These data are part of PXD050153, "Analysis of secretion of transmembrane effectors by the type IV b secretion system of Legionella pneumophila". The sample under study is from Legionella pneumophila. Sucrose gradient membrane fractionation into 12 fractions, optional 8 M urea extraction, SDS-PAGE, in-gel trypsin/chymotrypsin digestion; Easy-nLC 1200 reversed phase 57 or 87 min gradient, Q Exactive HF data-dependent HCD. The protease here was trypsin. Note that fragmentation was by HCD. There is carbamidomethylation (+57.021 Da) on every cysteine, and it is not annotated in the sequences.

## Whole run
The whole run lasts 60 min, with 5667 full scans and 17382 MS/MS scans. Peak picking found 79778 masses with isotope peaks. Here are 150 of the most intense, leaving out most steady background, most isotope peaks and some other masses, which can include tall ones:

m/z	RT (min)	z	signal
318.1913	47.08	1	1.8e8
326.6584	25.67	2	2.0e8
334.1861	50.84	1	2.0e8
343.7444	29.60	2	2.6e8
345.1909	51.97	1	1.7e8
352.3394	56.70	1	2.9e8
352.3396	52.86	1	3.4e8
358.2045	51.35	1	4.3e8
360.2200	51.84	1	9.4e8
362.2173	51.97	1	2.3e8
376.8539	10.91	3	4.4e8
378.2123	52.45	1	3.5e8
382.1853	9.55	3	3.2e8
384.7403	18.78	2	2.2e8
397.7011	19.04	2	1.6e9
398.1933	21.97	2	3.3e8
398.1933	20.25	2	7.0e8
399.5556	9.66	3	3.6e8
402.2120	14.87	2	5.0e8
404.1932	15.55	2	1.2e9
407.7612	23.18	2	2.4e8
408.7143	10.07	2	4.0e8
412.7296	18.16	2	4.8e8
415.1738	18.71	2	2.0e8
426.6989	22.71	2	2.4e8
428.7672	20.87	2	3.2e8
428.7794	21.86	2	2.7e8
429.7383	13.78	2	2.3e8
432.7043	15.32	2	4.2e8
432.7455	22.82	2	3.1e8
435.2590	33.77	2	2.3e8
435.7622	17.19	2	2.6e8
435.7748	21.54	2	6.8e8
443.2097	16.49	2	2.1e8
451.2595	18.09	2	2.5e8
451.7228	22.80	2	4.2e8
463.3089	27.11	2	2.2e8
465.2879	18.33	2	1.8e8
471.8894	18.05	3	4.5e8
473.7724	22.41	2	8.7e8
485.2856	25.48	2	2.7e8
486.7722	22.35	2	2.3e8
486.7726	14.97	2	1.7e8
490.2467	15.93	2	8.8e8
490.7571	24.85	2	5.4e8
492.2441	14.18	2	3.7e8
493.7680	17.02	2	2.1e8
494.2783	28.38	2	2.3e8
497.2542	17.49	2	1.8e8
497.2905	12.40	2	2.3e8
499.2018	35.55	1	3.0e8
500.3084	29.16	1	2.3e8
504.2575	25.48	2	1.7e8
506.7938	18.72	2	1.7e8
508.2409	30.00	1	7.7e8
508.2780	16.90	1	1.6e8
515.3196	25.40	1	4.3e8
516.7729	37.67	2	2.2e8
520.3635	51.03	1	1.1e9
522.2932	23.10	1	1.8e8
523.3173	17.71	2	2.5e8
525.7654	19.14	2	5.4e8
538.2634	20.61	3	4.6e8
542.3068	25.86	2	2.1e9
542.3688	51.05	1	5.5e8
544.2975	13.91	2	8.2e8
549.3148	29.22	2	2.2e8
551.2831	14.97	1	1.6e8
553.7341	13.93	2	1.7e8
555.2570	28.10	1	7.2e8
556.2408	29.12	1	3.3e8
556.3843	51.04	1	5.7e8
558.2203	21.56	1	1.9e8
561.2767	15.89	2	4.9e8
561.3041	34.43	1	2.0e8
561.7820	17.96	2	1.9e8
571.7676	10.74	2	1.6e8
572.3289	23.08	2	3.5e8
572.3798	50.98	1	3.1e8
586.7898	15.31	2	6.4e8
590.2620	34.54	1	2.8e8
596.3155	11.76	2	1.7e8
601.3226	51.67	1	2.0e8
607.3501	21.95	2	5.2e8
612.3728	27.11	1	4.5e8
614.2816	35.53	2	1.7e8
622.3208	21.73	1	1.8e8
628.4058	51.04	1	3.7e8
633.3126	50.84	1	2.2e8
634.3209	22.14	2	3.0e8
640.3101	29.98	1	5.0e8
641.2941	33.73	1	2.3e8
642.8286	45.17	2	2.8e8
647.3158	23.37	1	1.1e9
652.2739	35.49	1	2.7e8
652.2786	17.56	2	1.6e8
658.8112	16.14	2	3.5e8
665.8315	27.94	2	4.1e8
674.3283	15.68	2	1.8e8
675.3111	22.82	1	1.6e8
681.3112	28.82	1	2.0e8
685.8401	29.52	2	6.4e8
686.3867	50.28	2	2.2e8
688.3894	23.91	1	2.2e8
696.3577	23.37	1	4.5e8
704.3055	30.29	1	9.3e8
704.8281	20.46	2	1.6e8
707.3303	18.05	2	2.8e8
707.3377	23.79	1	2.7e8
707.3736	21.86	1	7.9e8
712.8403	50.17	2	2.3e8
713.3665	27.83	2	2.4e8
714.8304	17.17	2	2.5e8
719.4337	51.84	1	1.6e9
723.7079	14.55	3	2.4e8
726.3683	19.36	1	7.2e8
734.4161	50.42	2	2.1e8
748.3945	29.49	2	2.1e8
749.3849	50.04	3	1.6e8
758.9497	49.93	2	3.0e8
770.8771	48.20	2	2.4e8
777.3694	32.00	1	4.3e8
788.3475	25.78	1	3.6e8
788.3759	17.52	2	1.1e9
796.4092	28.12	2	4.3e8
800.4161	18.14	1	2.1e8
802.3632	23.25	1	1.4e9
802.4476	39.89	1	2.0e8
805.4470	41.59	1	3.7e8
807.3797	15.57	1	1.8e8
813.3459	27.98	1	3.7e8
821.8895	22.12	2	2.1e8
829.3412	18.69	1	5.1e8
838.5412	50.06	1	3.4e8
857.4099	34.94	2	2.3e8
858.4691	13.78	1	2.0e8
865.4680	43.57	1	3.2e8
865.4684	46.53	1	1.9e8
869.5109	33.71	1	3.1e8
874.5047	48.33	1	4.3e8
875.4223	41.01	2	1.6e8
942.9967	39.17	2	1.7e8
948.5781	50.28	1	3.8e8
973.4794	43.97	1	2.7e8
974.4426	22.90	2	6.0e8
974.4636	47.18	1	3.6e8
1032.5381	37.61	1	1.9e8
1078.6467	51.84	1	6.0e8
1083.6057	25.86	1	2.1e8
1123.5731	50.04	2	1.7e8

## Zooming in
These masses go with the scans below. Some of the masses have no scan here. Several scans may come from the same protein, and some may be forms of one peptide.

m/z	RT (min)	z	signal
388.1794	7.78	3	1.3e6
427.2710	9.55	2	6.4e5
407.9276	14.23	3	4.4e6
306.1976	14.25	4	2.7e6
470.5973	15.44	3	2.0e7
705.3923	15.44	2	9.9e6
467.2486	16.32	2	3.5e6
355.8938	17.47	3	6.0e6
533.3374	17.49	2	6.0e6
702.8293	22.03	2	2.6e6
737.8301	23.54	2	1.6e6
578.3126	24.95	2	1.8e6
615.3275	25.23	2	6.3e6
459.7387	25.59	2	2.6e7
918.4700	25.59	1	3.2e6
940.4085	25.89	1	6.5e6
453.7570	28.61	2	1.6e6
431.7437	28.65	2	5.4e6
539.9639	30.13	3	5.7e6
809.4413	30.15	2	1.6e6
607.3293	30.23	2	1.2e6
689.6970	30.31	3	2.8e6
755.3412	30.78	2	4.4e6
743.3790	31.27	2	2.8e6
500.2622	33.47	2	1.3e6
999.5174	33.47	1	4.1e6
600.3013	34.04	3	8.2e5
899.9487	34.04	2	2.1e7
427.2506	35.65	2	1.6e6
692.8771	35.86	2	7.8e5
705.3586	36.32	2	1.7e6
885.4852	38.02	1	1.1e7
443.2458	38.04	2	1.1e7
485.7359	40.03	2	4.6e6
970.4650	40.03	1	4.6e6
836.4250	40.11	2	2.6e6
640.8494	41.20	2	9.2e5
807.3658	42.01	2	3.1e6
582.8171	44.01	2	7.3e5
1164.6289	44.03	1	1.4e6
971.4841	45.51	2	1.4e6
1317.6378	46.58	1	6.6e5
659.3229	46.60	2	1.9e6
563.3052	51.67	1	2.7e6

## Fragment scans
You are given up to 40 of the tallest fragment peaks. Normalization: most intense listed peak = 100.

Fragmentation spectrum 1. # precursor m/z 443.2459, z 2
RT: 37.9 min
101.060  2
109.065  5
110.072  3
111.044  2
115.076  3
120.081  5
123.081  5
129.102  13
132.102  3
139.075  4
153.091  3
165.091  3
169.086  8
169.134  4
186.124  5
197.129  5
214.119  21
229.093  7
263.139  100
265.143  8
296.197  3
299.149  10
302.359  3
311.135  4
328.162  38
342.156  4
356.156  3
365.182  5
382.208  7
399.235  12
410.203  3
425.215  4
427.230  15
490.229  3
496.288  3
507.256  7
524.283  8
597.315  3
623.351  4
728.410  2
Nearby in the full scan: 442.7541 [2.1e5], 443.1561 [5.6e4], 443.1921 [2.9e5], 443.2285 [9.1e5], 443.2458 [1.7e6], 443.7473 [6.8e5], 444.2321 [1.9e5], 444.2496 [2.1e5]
Peptide call: VNNVPVPF
Reliability: probable
From: Outer membrane protein (JBK99_12835, A0A378KCP8)
Peak assignments: {"y2": 263.139, "b2": 214.119, "b3": 328.162, "b4": 427.230, "b5": 524.283, "b6": 623.351, "b3-NH3": 311.135, "b4-NH3": 410.203, "b5-NH3": 507.256, "a2": 186.124, "a4": 399.235, "a5": 496.288, "int. VP-CO": 169.134, "int. VP": 197.129, "int. NN": 229.093, "int. VPV": 296.197, "int. NNVP": 425.215, "imm(F)": 120.081}

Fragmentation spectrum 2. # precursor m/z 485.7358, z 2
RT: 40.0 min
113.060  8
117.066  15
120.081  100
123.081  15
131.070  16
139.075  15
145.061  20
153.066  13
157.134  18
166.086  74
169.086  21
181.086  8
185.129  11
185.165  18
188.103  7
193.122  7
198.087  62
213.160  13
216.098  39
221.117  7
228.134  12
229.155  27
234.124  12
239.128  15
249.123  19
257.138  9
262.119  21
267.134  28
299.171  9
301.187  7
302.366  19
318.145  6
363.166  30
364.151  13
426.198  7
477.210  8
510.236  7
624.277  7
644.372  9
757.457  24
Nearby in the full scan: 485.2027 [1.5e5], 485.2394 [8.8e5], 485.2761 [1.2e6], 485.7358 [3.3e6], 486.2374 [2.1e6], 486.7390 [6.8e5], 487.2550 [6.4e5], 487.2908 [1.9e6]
Peptide call: GSALNFNTF
Reliability: secure
From: Outer membrane protein (JBK99_12835, A0A378KCP8)
Peak assignments: {"y1": 166.086, "y2": 267.134, "b2": 145.061, "b3": 216.098, "y2-H2O": 249.123, "y3-H2O": 363.166, "y3-NH3": 364.151, "y4-H2O": 510.236, "y5-H2O": 624.277, "b3-H2O": 198.087, "b5-NH3": 426.198, "a2": 117.066, "a3": 188.103, "int. AL-CO": 157.134, "int. AL": 185.129, "int. LN": 228.134, "int. NF-CO": 234.124, "int. NF": 262.119, "int. ALN": 299.171, "int. NFNT": 477.210, "imm(F)": 120.081}

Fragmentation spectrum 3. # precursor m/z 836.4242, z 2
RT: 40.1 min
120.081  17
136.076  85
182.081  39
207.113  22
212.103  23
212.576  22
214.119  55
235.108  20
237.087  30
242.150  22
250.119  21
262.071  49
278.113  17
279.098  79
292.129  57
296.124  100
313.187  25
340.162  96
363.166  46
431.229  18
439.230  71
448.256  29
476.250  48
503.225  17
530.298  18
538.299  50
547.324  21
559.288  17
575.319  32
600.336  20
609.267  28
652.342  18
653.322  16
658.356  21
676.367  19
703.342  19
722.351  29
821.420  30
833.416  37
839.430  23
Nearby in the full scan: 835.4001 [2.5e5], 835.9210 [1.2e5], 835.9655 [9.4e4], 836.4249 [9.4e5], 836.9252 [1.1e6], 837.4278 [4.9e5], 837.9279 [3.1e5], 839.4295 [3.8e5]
Peptide call: AYGALVTYPNQVVNY
Reliability: secure
From: Putative copper efflux ATPase (copA2, Q8RNQ3)
Peak assignments: {"y1": 182.081, "y2": 296.124, "y7": 833.416, "b2": 235.108, "b3": 292.129, "b4": 363.166, "b5": 476.250, "b6": 575.319, "b7": 676.367, "b8": 839.430, "y2-H2O": 278.113, "y2-NH3": 279.098, "b7-H2O": 658.356, "b8-H2O": 821.420, "a2": 207.113, "a5": 448.256, "a6": 547.324, "int. PN": 212.103, "int. VN": 214.119, "int. GAL": 242.150, "int. VVN": 313.187, "int. PNQ": 340.162, "int. PNQV": 439.230, "int. YPNQ": 503.225, "int. PNQVV": 538.299, "int. PNQVVN": 652.342, "imm(Y)": 136.076}

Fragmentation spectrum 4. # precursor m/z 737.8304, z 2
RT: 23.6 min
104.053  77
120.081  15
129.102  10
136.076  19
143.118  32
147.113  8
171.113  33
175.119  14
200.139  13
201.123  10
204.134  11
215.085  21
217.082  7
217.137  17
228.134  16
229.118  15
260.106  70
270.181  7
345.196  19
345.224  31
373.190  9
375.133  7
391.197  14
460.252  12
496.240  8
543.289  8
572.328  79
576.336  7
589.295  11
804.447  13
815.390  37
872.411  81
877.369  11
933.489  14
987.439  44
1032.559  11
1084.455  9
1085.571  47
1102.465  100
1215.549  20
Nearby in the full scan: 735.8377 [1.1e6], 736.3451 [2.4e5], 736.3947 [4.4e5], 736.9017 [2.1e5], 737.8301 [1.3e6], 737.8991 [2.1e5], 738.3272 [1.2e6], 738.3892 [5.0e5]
Peptide call: AGMIDDGPEEDGLR
Reliability: secure
From: Outer membrane protein (JBK99_12835, A0A378KCP8)
Peak assignments: {"y1": 175.119, "y3": 345.224, "y4": 460.252, "y5": 589.295, "y7": 815.390, "y8": 872.411, "y9": 987.439, "y10": 1102.465, "y11": 1215.549, "b3": 260.106, "b4": 373.190, "y10-H2O": 1084.455, "a4": 345.196, "int. GL-CO": 143.118, "int. GL": 171.113, "int. ID-CO": 201.123, "int. ID": 229.118, "imm(M)": 104.053}

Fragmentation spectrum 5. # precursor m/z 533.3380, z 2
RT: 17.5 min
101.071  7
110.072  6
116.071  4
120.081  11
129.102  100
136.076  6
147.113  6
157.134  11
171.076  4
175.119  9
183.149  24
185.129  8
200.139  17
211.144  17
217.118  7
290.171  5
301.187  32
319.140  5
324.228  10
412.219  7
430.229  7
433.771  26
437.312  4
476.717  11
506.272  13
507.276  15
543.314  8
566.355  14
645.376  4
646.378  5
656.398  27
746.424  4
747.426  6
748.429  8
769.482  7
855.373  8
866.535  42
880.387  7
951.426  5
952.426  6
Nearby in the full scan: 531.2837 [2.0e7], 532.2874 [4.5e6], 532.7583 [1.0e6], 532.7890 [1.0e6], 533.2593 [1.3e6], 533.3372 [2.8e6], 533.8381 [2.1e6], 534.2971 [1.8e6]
Peptide call: AKPILIEPGK
Reliability: secure
From: Putative copper efflux ATPase (copA2, Q8RNQ3)
Peak assignments: {"y1": 147.113, "y3": 301.187, "y4": 430.229, "y5": 543.314, "y6": 656.398, "y7": 769.482, "y8": 866.535, "y8 2+": 433.771, "b2": 200.139, "y1-H2O": 129.102, "y4-H2O": 412.219, "int. PIL": 324.228, "int. PILI": 437.312, "int. PILIE": 566.355}

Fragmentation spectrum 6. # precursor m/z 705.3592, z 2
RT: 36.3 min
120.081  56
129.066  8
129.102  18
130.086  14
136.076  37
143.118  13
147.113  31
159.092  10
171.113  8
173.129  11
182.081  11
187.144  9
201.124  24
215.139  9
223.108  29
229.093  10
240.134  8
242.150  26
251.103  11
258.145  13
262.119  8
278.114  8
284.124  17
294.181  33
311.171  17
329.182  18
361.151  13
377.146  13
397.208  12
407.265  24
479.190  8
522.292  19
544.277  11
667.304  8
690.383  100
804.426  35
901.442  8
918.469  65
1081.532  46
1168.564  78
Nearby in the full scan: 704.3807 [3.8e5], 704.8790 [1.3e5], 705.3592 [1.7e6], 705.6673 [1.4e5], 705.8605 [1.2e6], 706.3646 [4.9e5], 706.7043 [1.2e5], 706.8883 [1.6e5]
Peptide call: AGISYNNPADLFK
Reliability: secure
From: Outer membrane protein (JBK99_12835, A0A378KCP8)
Peak assignments: {"y1": 147.113, "y2": 294.181, "y3": 407.265, "y4": 522.292, "y6": 690.383, "y7": 804.426, "y8": 918.469, "y9": 1081.532, "y10": 1168.564, "b2": 129.066, "b3": 242.150, "b4": 329.182, "y1-H2O": 129.102, "y1-NH3": 130.086, "y8-NH3": 901.442, "b4-H2O": 311.171, "int. GI-CO": 143.118, "int. GI": 171.113, "int. IS-CO": 173.129, "int. IS": 201.124, "int. SY-CO": 223.108, "int. NN": 229.093, "int. GIS-H2O": 240.134, "int. SY": 251.103, "int. GIS": 258.145, "int. YN": 278.114, "int. PAD": 284.124, "int. PADL": 397.208, "int. SYNN": 479.190, "int. PADLF": 544.277, "imm(F)": 120.081, "imm(Y)": 136.076}

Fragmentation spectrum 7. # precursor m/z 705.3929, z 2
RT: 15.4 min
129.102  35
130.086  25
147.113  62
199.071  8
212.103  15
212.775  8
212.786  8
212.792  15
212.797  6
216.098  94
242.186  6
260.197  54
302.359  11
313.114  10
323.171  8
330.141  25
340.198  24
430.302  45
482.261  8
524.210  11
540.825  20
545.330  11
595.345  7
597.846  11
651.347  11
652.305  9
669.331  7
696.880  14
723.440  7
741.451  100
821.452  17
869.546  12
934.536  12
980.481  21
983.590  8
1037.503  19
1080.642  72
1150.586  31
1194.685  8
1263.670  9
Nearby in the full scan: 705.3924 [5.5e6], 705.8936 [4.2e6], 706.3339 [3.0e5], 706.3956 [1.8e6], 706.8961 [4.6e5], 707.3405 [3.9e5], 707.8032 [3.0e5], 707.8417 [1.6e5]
Peptide call: TNNPNKPVDGIIK
Reliability: secure
From: Putative copper efflux ATPase (copA2, Q8RNQ3)
Peak assignments: {"y1": 147.113, "y2": 260.197, "y4": 430.302, "y5": 545.330, "y7": 741.451, "y8": 869.546, "y9": 983.590, "y10": 1080.642, "y10 2+": 540.825, "y11": 1194.685, "y11 2+": 597.846, "b2": 216.098, "b3": 330.141, "b6": 669.331, "b9": 980.481, "b10": 1037.503, "b11": 1150.586, "b12": 1263.670, "y1-H2O": 129.102, "y1-NH3": 130.086, "y2-H2O": 242.186, "y7-H2O": 723.440, "b2-NH3": 199.071, "b3-NH3": 313.114, "b5-NH3": 524.210, "b6-NH3": 652.305, "precursor-NH3 2+": 696.880, "int. NP": 212.103, "int. PNK": 340.198, "int. PVDGI": 482.261, "int. PVDGII": 595.345, "int. PNKPVD": 651.347}

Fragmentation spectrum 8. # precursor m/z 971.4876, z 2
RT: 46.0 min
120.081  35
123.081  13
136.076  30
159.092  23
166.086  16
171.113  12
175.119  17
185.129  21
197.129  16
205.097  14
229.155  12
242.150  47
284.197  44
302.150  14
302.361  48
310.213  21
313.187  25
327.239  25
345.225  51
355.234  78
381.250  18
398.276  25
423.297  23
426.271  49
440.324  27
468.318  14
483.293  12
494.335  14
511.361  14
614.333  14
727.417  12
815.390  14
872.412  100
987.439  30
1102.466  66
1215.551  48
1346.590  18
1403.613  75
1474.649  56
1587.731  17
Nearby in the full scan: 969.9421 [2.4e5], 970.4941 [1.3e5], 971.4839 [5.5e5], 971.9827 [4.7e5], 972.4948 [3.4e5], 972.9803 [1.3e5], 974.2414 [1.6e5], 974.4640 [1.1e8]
Relative to scan 4, this peptide measures about 467.31 Da heavier. Shared peaks include that scan's y1, y3, y7, y8, y9, y10 and y11. Shifted by that mass: scan 4's b3 to 727.417 (b8 here).
Peptide call: LGIALAGMIDDGPEEDGLR
Reliability: secure
From: Outer membrane protein (JBK99_12835, A0A378KCP8)
Peak assignments: {"y1": 175.119, "y3": 345.225, "y7": 815.390, "y8": 872.412, "y9": 987.439, "y10": 1102.466, "y11": 1215.551, "y12": 1346.590, "y13": 1403.613, "y14": 1474.649, "y15": 1587.731, "b2": 171.113, "b3": 284.197, "b4": 355.234, "b5": 468.318, "b8": 727.417, "a4": 327.239, "a5": 440.324, "int. IA": 185.129, "int. GIA": 242.150, "int. ALAG": 313.187}

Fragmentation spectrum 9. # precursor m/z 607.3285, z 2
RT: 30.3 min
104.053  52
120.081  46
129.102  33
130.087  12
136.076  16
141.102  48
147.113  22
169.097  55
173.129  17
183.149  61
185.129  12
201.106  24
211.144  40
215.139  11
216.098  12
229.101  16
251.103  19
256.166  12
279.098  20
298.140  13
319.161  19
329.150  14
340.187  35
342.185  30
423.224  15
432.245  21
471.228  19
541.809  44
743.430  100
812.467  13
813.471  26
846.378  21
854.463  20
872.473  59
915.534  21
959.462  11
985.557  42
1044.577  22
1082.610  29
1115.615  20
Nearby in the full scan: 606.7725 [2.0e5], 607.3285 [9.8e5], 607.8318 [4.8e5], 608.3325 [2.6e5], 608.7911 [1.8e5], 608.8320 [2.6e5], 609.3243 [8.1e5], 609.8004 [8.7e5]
Peptide call: MPIEPTIIGDK
Reliability: secure
From: Putative copper efflux ATPase (copA2, Q8RNQ3)
Peak assignments: {"y1": 147.113, "y3": 319.161, "y4": 432.245, "y7": 743.430, "y8": 872.473, "y9": 985.557, "y10": 1082.610, "y10 2+": 541.809, "b2": 229.101, "b3": 342.185, "b4": 471.228, "y1-H2O": 129.102, "y1-NH3": 130.087, "y8-H2O": 854.463, "a2": 201.106, "int. PI-CO": 183.149, "int. PI": 211.144, "int. TI": 215.139, "int. PIE": 340.187, "imm(M)": 104.053}

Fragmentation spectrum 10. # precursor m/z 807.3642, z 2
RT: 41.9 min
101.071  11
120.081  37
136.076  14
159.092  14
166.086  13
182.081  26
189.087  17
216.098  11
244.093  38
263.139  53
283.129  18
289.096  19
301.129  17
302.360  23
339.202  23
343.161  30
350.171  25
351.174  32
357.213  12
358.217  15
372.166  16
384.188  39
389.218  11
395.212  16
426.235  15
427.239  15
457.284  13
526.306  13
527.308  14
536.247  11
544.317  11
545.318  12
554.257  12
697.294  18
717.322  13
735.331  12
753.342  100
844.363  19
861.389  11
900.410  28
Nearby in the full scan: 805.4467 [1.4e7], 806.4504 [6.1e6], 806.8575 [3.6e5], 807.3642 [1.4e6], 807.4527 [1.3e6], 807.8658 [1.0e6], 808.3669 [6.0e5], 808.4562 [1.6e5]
Peptide call: NEVNWAFPTGQSTY
Reliability: probable
From: Outer membrane protein (JBK99_12835, A0A378KCP8)
Peak assignments: {"y1": 182.081, "y2": 283.129, "y7": 753.342, "y8": 900.410, "b2": 244.093, "b3": 343.161, "b7": 861.389, "y7-H2O": 735.331, "b6-NH3": 697.294, "b7-NH3": 844.363, "a2": 216.098, "int. ST": 189.087, "int. NW": 301.129, "int. NWA": 372.166, "int. PTGQ": 384.188, "imm(Q)": 101.071, "imm(F)": 120.081, "imm(Y)": 136.076, "imm(W)": 159.092}

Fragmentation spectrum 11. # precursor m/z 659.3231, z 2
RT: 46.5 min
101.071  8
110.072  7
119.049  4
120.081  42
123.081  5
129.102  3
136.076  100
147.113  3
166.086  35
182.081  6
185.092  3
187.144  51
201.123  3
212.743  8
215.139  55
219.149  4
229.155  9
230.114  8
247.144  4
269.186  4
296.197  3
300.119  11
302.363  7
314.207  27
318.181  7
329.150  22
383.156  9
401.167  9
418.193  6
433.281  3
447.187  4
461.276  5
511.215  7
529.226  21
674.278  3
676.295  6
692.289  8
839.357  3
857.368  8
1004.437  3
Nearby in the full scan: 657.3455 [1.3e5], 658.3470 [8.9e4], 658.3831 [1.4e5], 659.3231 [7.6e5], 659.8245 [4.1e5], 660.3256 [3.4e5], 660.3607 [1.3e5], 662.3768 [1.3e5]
Peptide call: TIVFPSDTQYF
Reliability: secure
From: Outer membrane protein (JBK99_12835, A0A378KCP8)
Peak assignments: {"y1": 166.086, "y2": 329.150, "y7": 857.368, "y8": 1004.437, "b2": 215.139, "b3": 314.207, "b4": 461.276, "y7-H2O": 839.357, "b3-H2O": 296.197, "a2": 187.144, "a4": 433.281, "int. PS": 185.092, "int. VF-CO": 219.149, "int. TQ": 230.114, "int. VF": 247.144, "int. PSD": 300.119, "int. PSDT": 401.167, "int. FPSD": 447.187, "int. PSDTQ": 529.226, "int. PSDTQY": 692.289, "imm(Q)": 101.071, "imm(F)": 120.081, "imm(Y)": 136.076}

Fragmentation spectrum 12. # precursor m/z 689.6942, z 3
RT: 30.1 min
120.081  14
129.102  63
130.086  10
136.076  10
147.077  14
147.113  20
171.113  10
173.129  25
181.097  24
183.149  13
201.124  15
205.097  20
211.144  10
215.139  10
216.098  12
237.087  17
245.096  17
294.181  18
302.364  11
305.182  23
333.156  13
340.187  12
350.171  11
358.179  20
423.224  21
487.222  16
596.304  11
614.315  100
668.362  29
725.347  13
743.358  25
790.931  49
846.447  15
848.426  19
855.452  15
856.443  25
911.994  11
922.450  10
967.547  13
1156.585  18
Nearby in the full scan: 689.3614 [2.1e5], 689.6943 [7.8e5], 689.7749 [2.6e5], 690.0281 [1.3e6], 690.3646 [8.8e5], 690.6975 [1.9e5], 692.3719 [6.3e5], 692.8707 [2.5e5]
Peptide call: M(+15.99)PIEPTIIGDKIEPPDSAK
Reliability: secure
From: Putative copper efflux ATPase (copA2, Q8RNQ3)
Peak assignments: {"y1": 147.113, "y3": 305.182, "y6": 614.315, "y7": 743.358, "y8": 856.443, "y11": 1156.585, "y15 2+": 790.931, "y16 2+": 855.452, "y17 2+": 911.994, "b2": 245.096, "b3": 358.179, "b4": 487.222, "y1-H2O": 129.102, "y1-NH3": 130.086, "y2-NH3": 201.124, "y6-H2O": 596.304, "y7-H2O": 725.347, "y16-H2O 2+": 846.447, "b2-CH4SO": 181.097, "b3-CH4SO": 294.181, "b4-CH4SO": 423.224, "precursor-CH4SO 3+": 668.362, "int. IG": 171.113, "int. PI-CO": 183.149, "int. PI": 211.144, "int. TI": 215.139, "int. PIE": 340.187}

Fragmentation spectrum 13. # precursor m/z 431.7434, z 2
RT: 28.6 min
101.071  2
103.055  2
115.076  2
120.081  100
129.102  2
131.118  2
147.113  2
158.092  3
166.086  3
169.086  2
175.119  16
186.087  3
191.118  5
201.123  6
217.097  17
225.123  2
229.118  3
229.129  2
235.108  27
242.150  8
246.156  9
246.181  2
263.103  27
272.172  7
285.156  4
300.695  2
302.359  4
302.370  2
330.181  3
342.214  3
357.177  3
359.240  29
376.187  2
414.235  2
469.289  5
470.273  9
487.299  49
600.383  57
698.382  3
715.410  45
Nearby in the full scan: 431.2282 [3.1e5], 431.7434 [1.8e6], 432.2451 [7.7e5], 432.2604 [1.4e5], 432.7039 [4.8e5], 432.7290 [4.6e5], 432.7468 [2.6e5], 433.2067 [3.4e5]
Peptide call: FDIQLAR
Reliability: secure
From: Putative copper efflux ATPase (copA2, Q8RNQ3)
Peak assignments: {"y1": 175.119, "y2": 246.156, "y3": 359.240, "y4": 487.299, "y5": 600.383, "y5 2+": 300.695, "y6": 715.410, "b2": 263.103, "b3": 376.187, "y1-NH3": 158.092, "y2-NH3": 229.129, "y3-NH3": 342.214, "y4-H2O": 469.289, "y4-NH3": 470.273, "y6-NH3": 698.382, "a2": 235.108, "int. DI-CO": 201.123, "int. DI": 229.118, "int. IQ": 242.150, "int. DIQ": 357.177, "imm(Q)": 101.071, "imm(F)": 120.081}

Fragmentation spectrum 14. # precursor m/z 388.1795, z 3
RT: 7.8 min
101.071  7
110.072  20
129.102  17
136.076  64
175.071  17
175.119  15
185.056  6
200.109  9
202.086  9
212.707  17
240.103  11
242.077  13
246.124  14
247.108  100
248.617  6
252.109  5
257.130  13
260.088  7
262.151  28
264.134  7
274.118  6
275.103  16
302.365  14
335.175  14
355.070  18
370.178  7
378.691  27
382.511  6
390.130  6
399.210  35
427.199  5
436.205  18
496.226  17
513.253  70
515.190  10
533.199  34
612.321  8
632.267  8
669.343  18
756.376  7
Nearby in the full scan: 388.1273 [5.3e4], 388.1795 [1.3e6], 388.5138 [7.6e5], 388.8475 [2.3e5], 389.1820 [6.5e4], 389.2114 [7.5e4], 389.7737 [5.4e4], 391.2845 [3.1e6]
Peptide call: QYDSGVNHSR
Reliability: secure
From: Outer membrane protein (JBK99_12835, A0A378KCP8)
Peak assignments: {"y1": 175.119, "y2": 262.151, "y3": 399.210, "y3 2+": 200.109, "y4": 513.253, "y4 2+": 257.130, "y5": 612.321, "y6": 669.343, "y6 2+": 335.175, "y7": 756.376, "y7 2+": 378.691, "y8 2+": 436.205, "y4-NH3": 496.226, "y4-NH3 2+": 248.617, "y7-NH3 2+": 370.178, "y8-H2O 2+": 427.199, "b2-H2O": 274.118, "b2-NH3": 275.103, "b3-NH3": 390.130, "b5-H2O": 533.199, "b6-H2O": 632.267, "a1": 101.071, "a2": 264.134, "int. DSG-H2O": 242.077, "int. NH": 252.109, "int. DSG": 260.088, "imm(H)": 110.072, "imm(Y)": 136.076}

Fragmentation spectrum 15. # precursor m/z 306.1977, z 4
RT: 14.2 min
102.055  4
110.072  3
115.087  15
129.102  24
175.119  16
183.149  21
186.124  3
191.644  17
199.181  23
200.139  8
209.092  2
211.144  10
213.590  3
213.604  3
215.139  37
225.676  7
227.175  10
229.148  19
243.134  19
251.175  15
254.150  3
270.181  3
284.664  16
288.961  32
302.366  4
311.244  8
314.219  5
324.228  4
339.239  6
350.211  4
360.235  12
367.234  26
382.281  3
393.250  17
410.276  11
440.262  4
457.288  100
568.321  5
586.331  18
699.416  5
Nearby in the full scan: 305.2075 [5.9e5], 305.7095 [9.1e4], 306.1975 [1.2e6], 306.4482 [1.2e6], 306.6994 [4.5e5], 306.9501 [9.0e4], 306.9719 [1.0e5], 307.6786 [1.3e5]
Against scan 5, this peptide measures about 156.10 Da heavier. The peaks in common include that scan's b2. Shifted by that mass: that scan's y3 to 457.288 (y4 here), y4 to 586.331 (y5 here), y5 to 699.416 (y6 here).
Peptide call: AKPILIEPGKR
Reliability: secure
From: Putative copper efflux ATPase (copA2, Q8RNQ3)
Peak assignments: {"y1": 175.119, "y3": 360.235, "y4": 457.288, "y4 2+": 229.148, "y5": 586.331, "y6": 699.416, "y6 2+": 350.211, "b2": 200.139, "b4": 410.276, "y4-NH3": 440.262, "y5-H2O": 568.321, "y5-H2O 2+": 284.664, "b4-NH3": 393.250, "a4": 382.281, "int. PI-CO": 183.149, "int. GK": 186.124, "int. IL-CO": 199.181, "int. PI": 211.144, "int. IE-CO": 215.139, "int. IL": 227.175, "int. IE": 243.134, "int. PIL": 324.228, "int. KPI": 339.239, "imm(E)": 102.055}

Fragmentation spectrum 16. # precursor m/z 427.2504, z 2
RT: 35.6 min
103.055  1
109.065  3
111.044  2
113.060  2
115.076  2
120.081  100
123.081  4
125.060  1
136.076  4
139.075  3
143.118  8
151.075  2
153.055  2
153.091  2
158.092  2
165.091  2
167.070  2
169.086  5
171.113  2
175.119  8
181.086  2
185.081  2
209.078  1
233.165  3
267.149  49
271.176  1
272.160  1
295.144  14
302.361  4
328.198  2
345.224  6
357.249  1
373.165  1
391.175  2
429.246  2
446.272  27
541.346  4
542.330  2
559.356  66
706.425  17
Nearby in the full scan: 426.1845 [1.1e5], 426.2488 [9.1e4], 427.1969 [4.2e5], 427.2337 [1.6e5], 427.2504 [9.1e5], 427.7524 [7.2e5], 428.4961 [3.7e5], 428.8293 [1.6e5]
Peptide call: FFLTGIR
Reliability: secure
From: Putative copper efflux ATPase (copA2, Q8RNQ3)
Peak assignments: {"y1": 175.119, "y3": 345.224, "y4": 446.272, "y5": 559.356, "y6": 706.425, "b2": 295.144, "y1-NH3": 158.092, "y2-NH3": 271.176, "y3-NH3": 328.198, "y4-NH3": 429.246, "y5-H2O": 541.346, "y5-NH3": 542.330, "a2": 267.149, "int. GI-CO": 143.118, "int. GI": 171.113, "int. LTG": 272.160, "imm(F)": 120.081}

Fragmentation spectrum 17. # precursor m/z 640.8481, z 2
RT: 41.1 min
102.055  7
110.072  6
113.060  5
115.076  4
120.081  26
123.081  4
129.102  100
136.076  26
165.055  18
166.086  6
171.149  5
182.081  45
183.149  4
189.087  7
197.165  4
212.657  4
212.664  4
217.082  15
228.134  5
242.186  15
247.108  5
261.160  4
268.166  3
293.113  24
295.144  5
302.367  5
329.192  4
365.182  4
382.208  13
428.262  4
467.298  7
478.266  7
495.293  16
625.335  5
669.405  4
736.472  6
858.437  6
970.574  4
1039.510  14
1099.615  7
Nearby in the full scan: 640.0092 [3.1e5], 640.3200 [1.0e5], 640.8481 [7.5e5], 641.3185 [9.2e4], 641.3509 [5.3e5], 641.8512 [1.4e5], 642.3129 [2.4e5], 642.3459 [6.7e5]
Peptide call: LKPGLNIFSEY
Reliability: favoured
From: Putative copper efflux ATPase (copA2, Q8RNQ3), if the peptide is right
Peak assignments: {"y1": 182.081, "y9": 1039.510, "b2": 242.186, "b7": 736.472, "b9": 970.574, "b10": 1099.615, "y2-H2O": 293.113, "int. PGL": 268.166, "int. PGLN": 382.208, "int. PGLNI": 495.293, "imm(E)": 102.055, "imm(F)": 120.081, "imm(Y)": 136.076}

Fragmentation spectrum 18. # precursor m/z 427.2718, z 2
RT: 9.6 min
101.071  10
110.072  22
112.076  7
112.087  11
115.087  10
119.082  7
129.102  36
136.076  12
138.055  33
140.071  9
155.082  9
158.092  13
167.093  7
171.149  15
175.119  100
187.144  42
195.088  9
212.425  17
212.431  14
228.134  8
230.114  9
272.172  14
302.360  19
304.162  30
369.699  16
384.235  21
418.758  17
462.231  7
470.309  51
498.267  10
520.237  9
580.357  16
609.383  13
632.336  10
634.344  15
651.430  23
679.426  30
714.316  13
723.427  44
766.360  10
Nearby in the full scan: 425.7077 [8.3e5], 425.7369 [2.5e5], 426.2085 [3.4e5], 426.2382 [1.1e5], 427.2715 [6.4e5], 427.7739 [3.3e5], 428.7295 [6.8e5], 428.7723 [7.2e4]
Peptide call: INRPVVR
Reliability: probable
From: Putative copper efflux ATPase (copA2, Q8RNQ3)
Peak assignments: {"y1": 175.119, "y4": 470.309, "b2": 228.134, "b3": 384.235, "b5": 580.357, "b6": 679.426, "y1-NH3": 158.092, "y5-NH3": 609.383, "y6-NH3": 723.427, "a6": 651.430, "precursor-NH3 2+": 418.758, "imm(R-NH3)": 112.087}

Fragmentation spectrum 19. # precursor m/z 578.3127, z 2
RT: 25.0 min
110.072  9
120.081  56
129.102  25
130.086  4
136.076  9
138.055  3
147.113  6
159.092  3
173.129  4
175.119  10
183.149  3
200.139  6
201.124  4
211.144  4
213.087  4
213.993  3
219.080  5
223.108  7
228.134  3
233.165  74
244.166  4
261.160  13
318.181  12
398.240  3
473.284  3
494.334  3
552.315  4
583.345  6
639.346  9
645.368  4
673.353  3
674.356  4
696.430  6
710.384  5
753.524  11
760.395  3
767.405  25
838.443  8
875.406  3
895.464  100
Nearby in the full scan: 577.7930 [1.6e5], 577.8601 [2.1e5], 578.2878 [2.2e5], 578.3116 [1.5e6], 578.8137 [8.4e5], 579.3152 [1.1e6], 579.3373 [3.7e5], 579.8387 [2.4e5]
Peptide call: FIGAGASTIYR
Reliability: secure
From: Putative copper efflux ATPase (copA2, Q8RNQ3)
Peak assignments: {"y1": 175.119, "y4": 552.315, "y5": 639.346, "y6": 710.384, "y7": 767.405, "y8": 838.443, "y9": 895.464, "b2": 261.160, "b3": 318.181, "a2": 233.165, "imm(F)": 120.081, "imm(Y)": 136.076}

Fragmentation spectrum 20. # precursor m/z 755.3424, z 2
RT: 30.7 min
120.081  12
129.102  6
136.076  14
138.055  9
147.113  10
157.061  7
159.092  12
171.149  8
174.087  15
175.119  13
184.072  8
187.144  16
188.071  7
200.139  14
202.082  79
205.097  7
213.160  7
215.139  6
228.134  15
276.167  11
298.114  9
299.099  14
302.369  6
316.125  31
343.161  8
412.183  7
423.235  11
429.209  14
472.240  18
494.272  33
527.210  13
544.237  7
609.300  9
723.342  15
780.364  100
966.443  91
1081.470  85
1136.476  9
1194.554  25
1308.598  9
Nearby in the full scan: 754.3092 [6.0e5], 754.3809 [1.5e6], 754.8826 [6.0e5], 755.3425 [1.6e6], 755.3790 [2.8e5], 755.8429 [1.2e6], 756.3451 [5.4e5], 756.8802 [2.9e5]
Peptide call: NSNLDWGNDAFTR
Reliability: secure
From: Outer membrane protein (JBK99_12835, A0A378KCP8)
Peak assignments: {"y1": 175.119, "y2": 276.167, "y3": 423.235, "y4": 494.272, "y5": 609.300, "y6": 723.342, "y7": 780.364, "y8": 966.443, "y9": 1081.470, "y10": 1194.554, "y11": 1308.598, "b2": 202.082, "b3": 316.125, "b4": 429.209, "b5": 544.237, "b2-H2O": 184.072, "b3-H2O": 298.114, "b3-NH3": 299.099, "b4-NH3": 412.183, "b5-NH3": 527.210, "a2": 174.087, "int. NL-CO": 200.139, "int. NL": 228.134, "int. NLD": 343.161, "imm(F)": 120.081, "imm(W)": 159.092}

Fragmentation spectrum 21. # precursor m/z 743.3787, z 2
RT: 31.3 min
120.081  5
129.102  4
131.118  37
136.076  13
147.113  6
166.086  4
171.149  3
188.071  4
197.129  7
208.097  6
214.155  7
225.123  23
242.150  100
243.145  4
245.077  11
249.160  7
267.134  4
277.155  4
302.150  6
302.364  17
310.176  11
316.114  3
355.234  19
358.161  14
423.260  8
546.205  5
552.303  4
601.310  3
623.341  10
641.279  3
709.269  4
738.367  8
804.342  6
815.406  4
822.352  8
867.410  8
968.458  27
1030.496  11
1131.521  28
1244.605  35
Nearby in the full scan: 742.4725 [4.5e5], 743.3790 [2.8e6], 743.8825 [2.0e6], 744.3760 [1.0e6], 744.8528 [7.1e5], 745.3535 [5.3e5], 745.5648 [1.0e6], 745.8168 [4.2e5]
Peptide call: LQLYTEDAEIYK
Reliability: secure
From: Putative copper efflux ATPase (copA2, Q8RNQ3)
Peak assignments: {"y1": 147.113, "y2": 310.176, "y3": 423.260, "y4": 552.303, "y5": 623.341, "y6": 738.367, "y7": 867.410, "y8": 968.458, "y9": 1131.521, "y10": 1244.605, "b2": 242.150, "b3": 355.234, "y1-H2O": 129.102, "b2-NH3": 225.123, "a2": 214.155, "int. ED": 245.077, "int. LY-CO": 249.160, "int. LY": 277.155, "int. EDA": 316.114, "imm(Y)": 136.076}

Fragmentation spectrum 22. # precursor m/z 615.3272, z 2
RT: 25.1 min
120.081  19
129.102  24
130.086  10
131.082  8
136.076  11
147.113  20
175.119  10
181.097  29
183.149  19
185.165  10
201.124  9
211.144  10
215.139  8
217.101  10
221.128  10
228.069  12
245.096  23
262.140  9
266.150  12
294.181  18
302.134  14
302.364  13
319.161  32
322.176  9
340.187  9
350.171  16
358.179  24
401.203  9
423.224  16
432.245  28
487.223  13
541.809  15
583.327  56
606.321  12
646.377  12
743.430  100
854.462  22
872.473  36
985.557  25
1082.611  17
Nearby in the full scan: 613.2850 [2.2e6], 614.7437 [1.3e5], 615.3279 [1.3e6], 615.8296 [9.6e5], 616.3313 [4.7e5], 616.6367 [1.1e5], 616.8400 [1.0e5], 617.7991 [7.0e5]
Compared with scan 9, the neutral mass is about 16.00 Da heavier. The peaks in common include scan 9's y1, y3, y4, y7, y8, y9, y10 and y10 2+. Shifted by that mass: that scan's b2 to 245.096, b3 to 358.179, b4 to 487.223.
Peptide call: M(+15.99)PIEPTIIGDK
Reliability: secure
From: Putative copper efflux ATPase (copA2, Q8RNQ3)
Peak assignments: {"y1": 147.113, "y2": 262.140, "y3": 319.161, "y4": 432.245, "y6": 646.377, "y7": 743.430, "y8": 872.473, "y9": 985.557, "y10": 1082.611, "y10 2+": 541.809, "b2": 245.096, "b3": 358.179, "b4": 487.223, "y1-H2O": 129.102, "y1-NH3": 130.086, "y3-NH3": 302.134, "y8-H2O": 854.462, "b2-CH4SO": 181.097, "b3-CH4SO": 294.181, "b4-CH4SO": 423.224, "a2": 217.101, "precursor-CH4SO 2+": 583.327, "precursor-H2O 2+": 606.321, "int. PI-CO": 183.149, "int. PI": 211.144, "int. TI": 215.139, "int. PIE-H2O": 322.176, "int. PIE": 340.187}

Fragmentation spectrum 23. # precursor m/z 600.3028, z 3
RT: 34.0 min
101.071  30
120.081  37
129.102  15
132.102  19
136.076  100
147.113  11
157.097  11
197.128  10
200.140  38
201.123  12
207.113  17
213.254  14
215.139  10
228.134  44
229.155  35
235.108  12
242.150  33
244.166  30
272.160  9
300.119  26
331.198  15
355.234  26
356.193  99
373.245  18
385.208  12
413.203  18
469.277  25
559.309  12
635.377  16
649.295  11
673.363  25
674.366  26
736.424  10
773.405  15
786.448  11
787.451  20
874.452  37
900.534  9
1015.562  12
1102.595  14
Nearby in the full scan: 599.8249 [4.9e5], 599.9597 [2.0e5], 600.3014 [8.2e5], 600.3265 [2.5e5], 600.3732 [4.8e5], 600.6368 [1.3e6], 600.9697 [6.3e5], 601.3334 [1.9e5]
Peptide call: YAATQNYLTDVDLSPK
Reliability: secure
From: Outer membrane protein (JBK99_12835, A0A378KCP8)
Peak assignments: {"y1": 147.113, "y2": 244.166, "y3": 331.198, "y5": 559.309, "y7": 773.405, "y8": 874.452, "b2": 235.108, "b6": 649.295, "y1-H2O": 129.102, "y3-H2O 2+": 157.097, "a2": 207.113, "int. DLSP": 413.203, "imm(Q)": 101.071, "imm(Y)": 136.076}

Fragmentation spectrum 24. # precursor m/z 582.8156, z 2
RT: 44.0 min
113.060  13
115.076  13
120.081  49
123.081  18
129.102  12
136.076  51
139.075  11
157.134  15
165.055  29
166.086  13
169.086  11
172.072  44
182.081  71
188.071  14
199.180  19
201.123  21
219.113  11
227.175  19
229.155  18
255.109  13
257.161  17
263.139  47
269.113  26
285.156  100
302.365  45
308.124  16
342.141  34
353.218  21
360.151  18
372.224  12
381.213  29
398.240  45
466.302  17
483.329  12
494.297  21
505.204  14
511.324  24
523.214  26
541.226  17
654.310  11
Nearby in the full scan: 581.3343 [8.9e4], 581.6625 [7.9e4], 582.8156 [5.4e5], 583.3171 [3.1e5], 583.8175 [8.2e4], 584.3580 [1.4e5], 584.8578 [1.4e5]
Peptide call: NGILLIGGTGSY
Reliability: secure
From: Outer membrane protein (JBK99_12835, A0A378KCP8)
Peak assignments: {"y1": 182.081, "y2": 269.113, "y6": 541.226, "y7": 654.310, "b2": 172.072, "b3": 285.156, "b4": 398.240, "b5": 511.324, "y3-H2O": 308.124, "y6-H2O": 523.214, "b4-NH3": 381.213, "b5-NH3": 494.297, "a3": 257.161, "a5": 483.329, "int. IL-CO": 199.180, "int. IL": 227.175, "imm(Y)": 136.076}

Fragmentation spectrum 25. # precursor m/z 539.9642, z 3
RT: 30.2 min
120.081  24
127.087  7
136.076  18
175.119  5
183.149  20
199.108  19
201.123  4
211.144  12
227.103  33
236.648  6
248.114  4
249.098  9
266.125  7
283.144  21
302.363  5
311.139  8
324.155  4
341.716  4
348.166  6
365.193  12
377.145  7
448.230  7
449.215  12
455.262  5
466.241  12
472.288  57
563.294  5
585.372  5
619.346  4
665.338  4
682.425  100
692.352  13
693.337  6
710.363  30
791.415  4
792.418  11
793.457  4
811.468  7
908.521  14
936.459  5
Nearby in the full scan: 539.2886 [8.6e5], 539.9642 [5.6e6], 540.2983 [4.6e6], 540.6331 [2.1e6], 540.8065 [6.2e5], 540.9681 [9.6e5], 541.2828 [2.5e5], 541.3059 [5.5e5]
Peptide call: QHVTPFPEPLPVTR
Reliability: secure
From: Putative copper efflux ATPase (copA2, Q8RNQ3)
Peak assignments: {"y1": 175.119, "y4": 472.288, "y4 2+": 236.648, "y5": 585.372, "y6": 682.425, "y6 2+": 341.716, "y7": 811.468, "y8": 908.521, "b2": 266.125, "b3": 365.193, "b4": 466.241, "b5": 563.294, "b6": 710.363, "b8": 936.459, "y4-NH3": 455.262, "y7-H2O": 793.457, "b2-H2O": 248.114, "b2-NH3": 249.098, "b3-NH3": 348.166, "b4-H2O": 448.230, "b4-NH3": 449.215, "b6-H2O": 692.352, "b6-NH3": 693.337, "int. PL-CO": 183.149, "int. TP": 199.108, "int. VT": 201.123, "int. PL": 211.144, "int. PE": 227.103, "int. PEP": 324.155, "imm(F)": 120.081}

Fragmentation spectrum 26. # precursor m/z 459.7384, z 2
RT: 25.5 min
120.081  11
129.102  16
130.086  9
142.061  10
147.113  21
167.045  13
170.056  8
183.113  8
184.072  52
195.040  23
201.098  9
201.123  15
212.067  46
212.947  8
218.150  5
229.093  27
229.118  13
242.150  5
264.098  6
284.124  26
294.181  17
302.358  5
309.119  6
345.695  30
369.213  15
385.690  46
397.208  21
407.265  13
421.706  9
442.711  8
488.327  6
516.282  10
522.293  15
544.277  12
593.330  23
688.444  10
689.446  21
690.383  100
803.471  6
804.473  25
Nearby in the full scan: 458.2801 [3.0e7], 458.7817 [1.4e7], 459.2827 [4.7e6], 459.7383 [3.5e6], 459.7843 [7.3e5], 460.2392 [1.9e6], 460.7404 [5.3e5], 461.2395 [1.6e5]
Compared with scan 6, the neutral mass is about 491.24 Da lighter. Recurring here: that scan's y1, y2, y3, y4 and y6.
Peptide call: NNPADLFK
Reliability: secure
From: Outer membrane protein (JBK99_12835, A0A378KCP8)
Peak assignments: {"y1": 147.113, "y2": 294.181, "y3": 407.265, "y4": 522.293, "y5": 593.330, "y6": 690.383, "y6 2+": 345.695, "b2": 229.093, "y1-H2O": 129.102, "y1-NH3": 130.086, "b2-NH3": 212.067, "b3-NH3": 309.119, "a2": 201.098, "int. DL-CO": 201.123, "int. DL": 229.118, "int. PAD": 284.124, "int. PADL": 397.208, "int. PADLF": 544.277, "imm(F)": 120.081}

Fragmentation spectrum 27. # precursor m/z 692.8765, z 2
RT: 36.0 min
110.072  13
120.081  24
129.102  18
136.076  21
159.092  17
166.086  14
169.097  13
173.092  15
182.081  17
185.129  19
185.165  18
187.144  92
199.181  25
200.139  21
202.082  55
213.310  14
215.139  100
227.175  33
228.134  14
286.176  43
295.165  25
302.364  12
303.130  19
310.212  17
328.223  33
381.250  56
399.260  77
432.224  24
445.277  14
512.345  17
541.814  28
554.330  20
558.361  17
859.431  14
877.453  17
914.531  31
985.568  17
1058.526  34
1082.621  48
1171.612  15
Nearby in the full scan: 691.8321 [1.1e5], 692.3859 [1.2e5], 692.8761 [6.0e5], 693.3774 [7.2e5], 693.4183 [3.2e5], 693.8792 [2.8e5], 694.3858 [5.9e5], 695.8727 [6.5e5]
Peptide call: SNTPAEQVLANLK
Reliability: secure
From: Putative copper efflux ATPase (copA2, Q8RNQ3)
Peak assignments: {"y4": 445.277, "y5": 558.361, "y8": 914.531, "y9": 985.568, "y10": 1082.621, "y10 2+": 541.814, "b2": 202.082, "b3": 303.130, "y1-H2O": 129.102}

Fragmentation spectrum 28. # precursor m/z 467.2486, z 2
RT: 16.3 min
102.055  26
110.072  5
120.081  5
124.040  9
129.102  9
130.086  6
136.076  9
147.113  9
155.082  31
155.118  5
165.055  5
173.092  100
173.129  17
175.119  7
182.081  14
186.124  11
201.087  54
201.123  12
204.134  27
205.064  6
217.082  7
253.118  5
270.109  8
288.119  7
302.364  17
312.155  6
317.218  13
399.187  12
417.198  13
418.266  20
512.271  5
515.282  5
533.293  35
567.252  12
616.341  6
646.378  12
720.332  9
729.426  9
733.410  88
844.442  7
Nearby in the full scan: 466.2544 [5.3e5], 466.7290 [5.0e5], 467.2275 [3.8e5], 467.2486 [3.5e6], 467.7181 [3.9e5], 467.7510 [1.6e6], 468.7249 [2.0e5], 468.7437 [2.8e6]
Peptide call: AESIDTLGK
Reliability: secure
From: Putative copper efflux ATPase (copA2, Q8RNQ3)
Peak assignments: {"y1": 147.113, "y2": 204.134, "y3": 317.218, "y4": 418.266, "y5": 533.293, "y6": 646.378, "y7": 733.410, "b2": 201.087, "b3": 288.119, "y1-H2O": 129.102, "y1-NH3": 130.086, "y2-H2O": 186.124, "y4-NH3 2+": 201.123, "y5-H2O": 515.282, "y8-H2O": 844.442, "b3-H2O": 270.109, "a2": 173.092, "int. ES": 217.082, "int. SIDT": 417.198, "imm(E)": 102.055}

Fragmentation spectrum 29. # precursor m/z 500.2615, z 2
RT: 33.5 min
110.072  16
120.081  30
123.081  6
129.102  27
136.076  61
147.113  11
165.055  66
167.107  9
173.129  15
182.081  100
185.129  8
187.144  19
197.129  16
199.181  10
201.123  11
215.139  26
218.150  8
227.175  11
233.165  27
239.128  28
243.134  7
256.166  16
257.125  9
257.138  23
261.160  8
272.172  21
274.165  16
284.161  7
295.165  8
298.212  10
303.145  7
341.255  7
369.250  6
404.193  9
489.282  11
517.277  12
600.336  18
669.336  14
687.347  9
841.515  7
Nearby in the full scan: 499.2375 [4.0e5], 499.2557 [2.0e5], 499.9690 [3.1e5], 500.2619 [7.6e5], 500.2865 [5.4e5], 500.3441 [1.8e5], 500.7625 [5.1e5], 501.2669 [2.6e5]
Peptide call: FIGAGASTIY
Reliability: probable
From: Putative copper efflux ATPase (copA2, Q8RNQ3)
Peak assignments: {"y1": 182.081, "y2": 295.165, "b2": 261.160, "b6": 517.277, "b8-H2O": 687.347, "a2": 233.165, "a6": 489.282, "int. GAGA": 257.125, "imm(F)": 120.081, "imm(Y)": 136.076}

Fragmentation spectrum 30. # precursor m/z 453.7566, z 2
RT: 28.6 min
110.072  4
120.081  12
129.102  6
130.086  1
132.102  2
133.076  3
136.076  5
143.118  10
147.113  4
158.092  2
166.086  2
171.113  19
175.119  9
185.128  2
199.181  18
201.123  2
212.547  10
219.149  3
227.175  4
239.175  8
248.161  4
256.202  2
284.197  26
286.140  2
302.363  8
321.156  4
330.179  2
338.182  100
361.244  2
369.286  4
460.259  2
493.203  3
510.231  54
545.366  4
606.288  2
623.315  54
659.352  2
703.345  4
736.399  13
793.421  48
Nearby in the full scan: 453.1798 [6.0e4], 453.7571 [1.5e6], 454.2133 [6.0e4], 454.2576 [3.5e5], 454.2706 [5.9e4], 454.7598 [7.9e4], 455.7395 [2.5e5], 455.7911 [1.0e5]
Peptide call: LGLIGDYR
Reliability: secure
From: Outer membrane protein (JBK99_12835, A0A378KCP8)
Peak assignments: {"y1": 175.119, "y2": 338.182, "y4": 510.231, "y5": 623.315, "y6": 736.399, "y7": 793.421, "b2": 171.113, "b3": 284.197, "y1-NH3": 158.092, "y2-NH3": 321.156, "y4-NH3": 493.203, "y5-NH3": 606.288, "a2": 143.118, "a3": 256.202, "int. LI-CO": 199.181, "int. LI": 227.175, "int. IGD": 286.140, "imm(Y)": 136.076}

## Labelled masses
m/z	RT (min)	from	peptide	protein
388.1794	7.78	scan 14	QYDSGVNHSR	Outer membrane protein (A0A378KCP8)
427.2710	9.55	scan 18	INRPVVR	copA2
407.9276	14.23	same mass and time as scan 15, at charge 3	AKPILIEPGKR	copA2
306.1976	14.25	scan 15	AKPILIEPGKR	copA2
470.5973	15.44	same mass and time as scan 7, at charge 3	TNNPNKPVDGIIK	copA2
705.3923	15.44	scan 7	TNNPNKPVDGIIK	copA2
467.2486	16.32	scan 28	AESIDTLGK	copA2
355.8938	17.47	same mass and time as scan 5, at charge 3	AKPILIEPGK	copA2
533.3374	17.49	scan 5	AKPILIEPGK	copA2
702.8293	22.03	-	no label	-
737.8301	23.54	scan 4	AGMIDDGPEEDGLR	Outer membrane protein (A0A378KCP8)
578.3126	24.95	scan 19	FIGAGASTIYR	copA2
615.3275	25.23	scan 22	M(+15.99)PIEPTIIGDK	copA2
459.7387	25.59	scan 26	NNPADLFK	Outer membrane protein (A0A378KCP8)
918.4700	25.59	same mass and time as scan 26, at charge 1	NNPADLFK	Outer membrane protein (A0A378KCP8)
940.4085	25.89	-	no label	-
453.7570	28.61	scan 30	LGLIGDYR	Outer membrane protein (A0A378KCP8)
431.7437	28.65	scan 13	FDIQLAR	copA2
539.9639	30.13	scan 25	QHVTPFPEPLPVTR	copA2
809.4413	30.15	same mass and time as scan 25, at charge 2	QHVTPFPEPLPVTR	copA2
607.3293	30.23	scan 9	MPIEPTIIGDK	copA2
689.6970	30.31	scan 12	M(+15.99)PIEPTIIGDKIEPPDSAK	copA2
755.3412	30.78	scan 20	NSNLDWGNDAFTR	Outer membrane protein (A0A378KCP8)
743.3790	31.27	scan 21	LQLYTEDAEIYK	copA2
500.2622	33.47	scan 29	FIGAGASTIY	copA2
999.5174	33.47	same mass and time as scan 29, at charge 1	FIGAGASTIY	copA2
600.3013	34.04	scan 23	YAATQNYLTDVDLSPK	Outer membrane protein (A0A378KCP8)
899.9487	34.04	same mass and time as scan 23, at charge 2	YAATQNYLTDVDLSPK	Outer membrane protein (A0A378KCP8)
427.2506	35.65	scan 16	FFLTGIR	copA2
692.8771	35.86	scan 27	SNTPAEQVLANLK	copA2
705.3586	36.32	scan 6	AGISYNNPADLFK	Outer membrane protein (A0A378KCP8)
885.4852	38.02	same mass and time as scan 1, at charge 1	VNNVPVPF	Outer membrane protein (A0A378KCP8)
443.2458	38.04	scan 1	VNNVPVPF	Outer membrane protein (A0A378KCP8)
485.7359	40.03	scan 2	GSALNFNTF	Outer membrane protein (A0A378KCP8)
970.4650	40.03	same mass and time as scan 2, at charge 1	GSALNFNTF	Outer membrane protein (A0A378KCP8)
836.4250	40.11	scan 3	AYGALVTYPNQVVNY	copA2
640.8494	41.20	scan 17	LKPGLNIFSEY (uncertain)	copA2, if the peptide is right
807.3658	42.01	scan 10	NEVNWAFPTGQSTY	Outer membrane protein (A0A378KCP8)
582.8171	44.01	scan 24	NGILLIGGTGSY	Outer membrane protein (A0A378KCP8)
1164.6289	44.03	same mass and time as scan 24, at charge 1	NGILLIGGTGSY	Outer membrane protein (A0A378KCP8)
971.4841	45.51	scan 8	LGIALAGMIDDGPEEDGLR	Outer membrane protein (A0A378KCP8)
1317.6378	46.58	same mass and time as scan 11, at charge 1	TIVFPSDTQYF	Outer membrane protein (A0A378KCP8)
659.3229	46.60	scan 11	TIVFPSDTQYF	Outer membrane protein (A0A378KCP8)
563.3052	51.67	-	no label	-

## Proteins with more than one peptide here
- Scans 1, 2, 4, 6, 8, 10, 11, 14, 20, 23, 24, 26 and 30: 13 peptides of Outer membrane protein (JBK99_12835, A0A378KCP8). These scans cover residues 25-37, 40-51, 58-76, 105-133, 156-169, 300-337 and 363-370 of its 390 residues.
- Scans 3, 5, 7, 9, 12, 13, 15, 16, 18, 19, 21, 22, 25, 27, 28 and 29: 15 peptides of Putative copper efflux ATPase (copA2, Q8RNQ3). These scans cover residues 250-262, 346-356, 406-443, 649-667, 684-696, 718-728, 829-835, 889-900, 966-972 and 981-987 of its 1060 residues. Scan 17 may belong here too.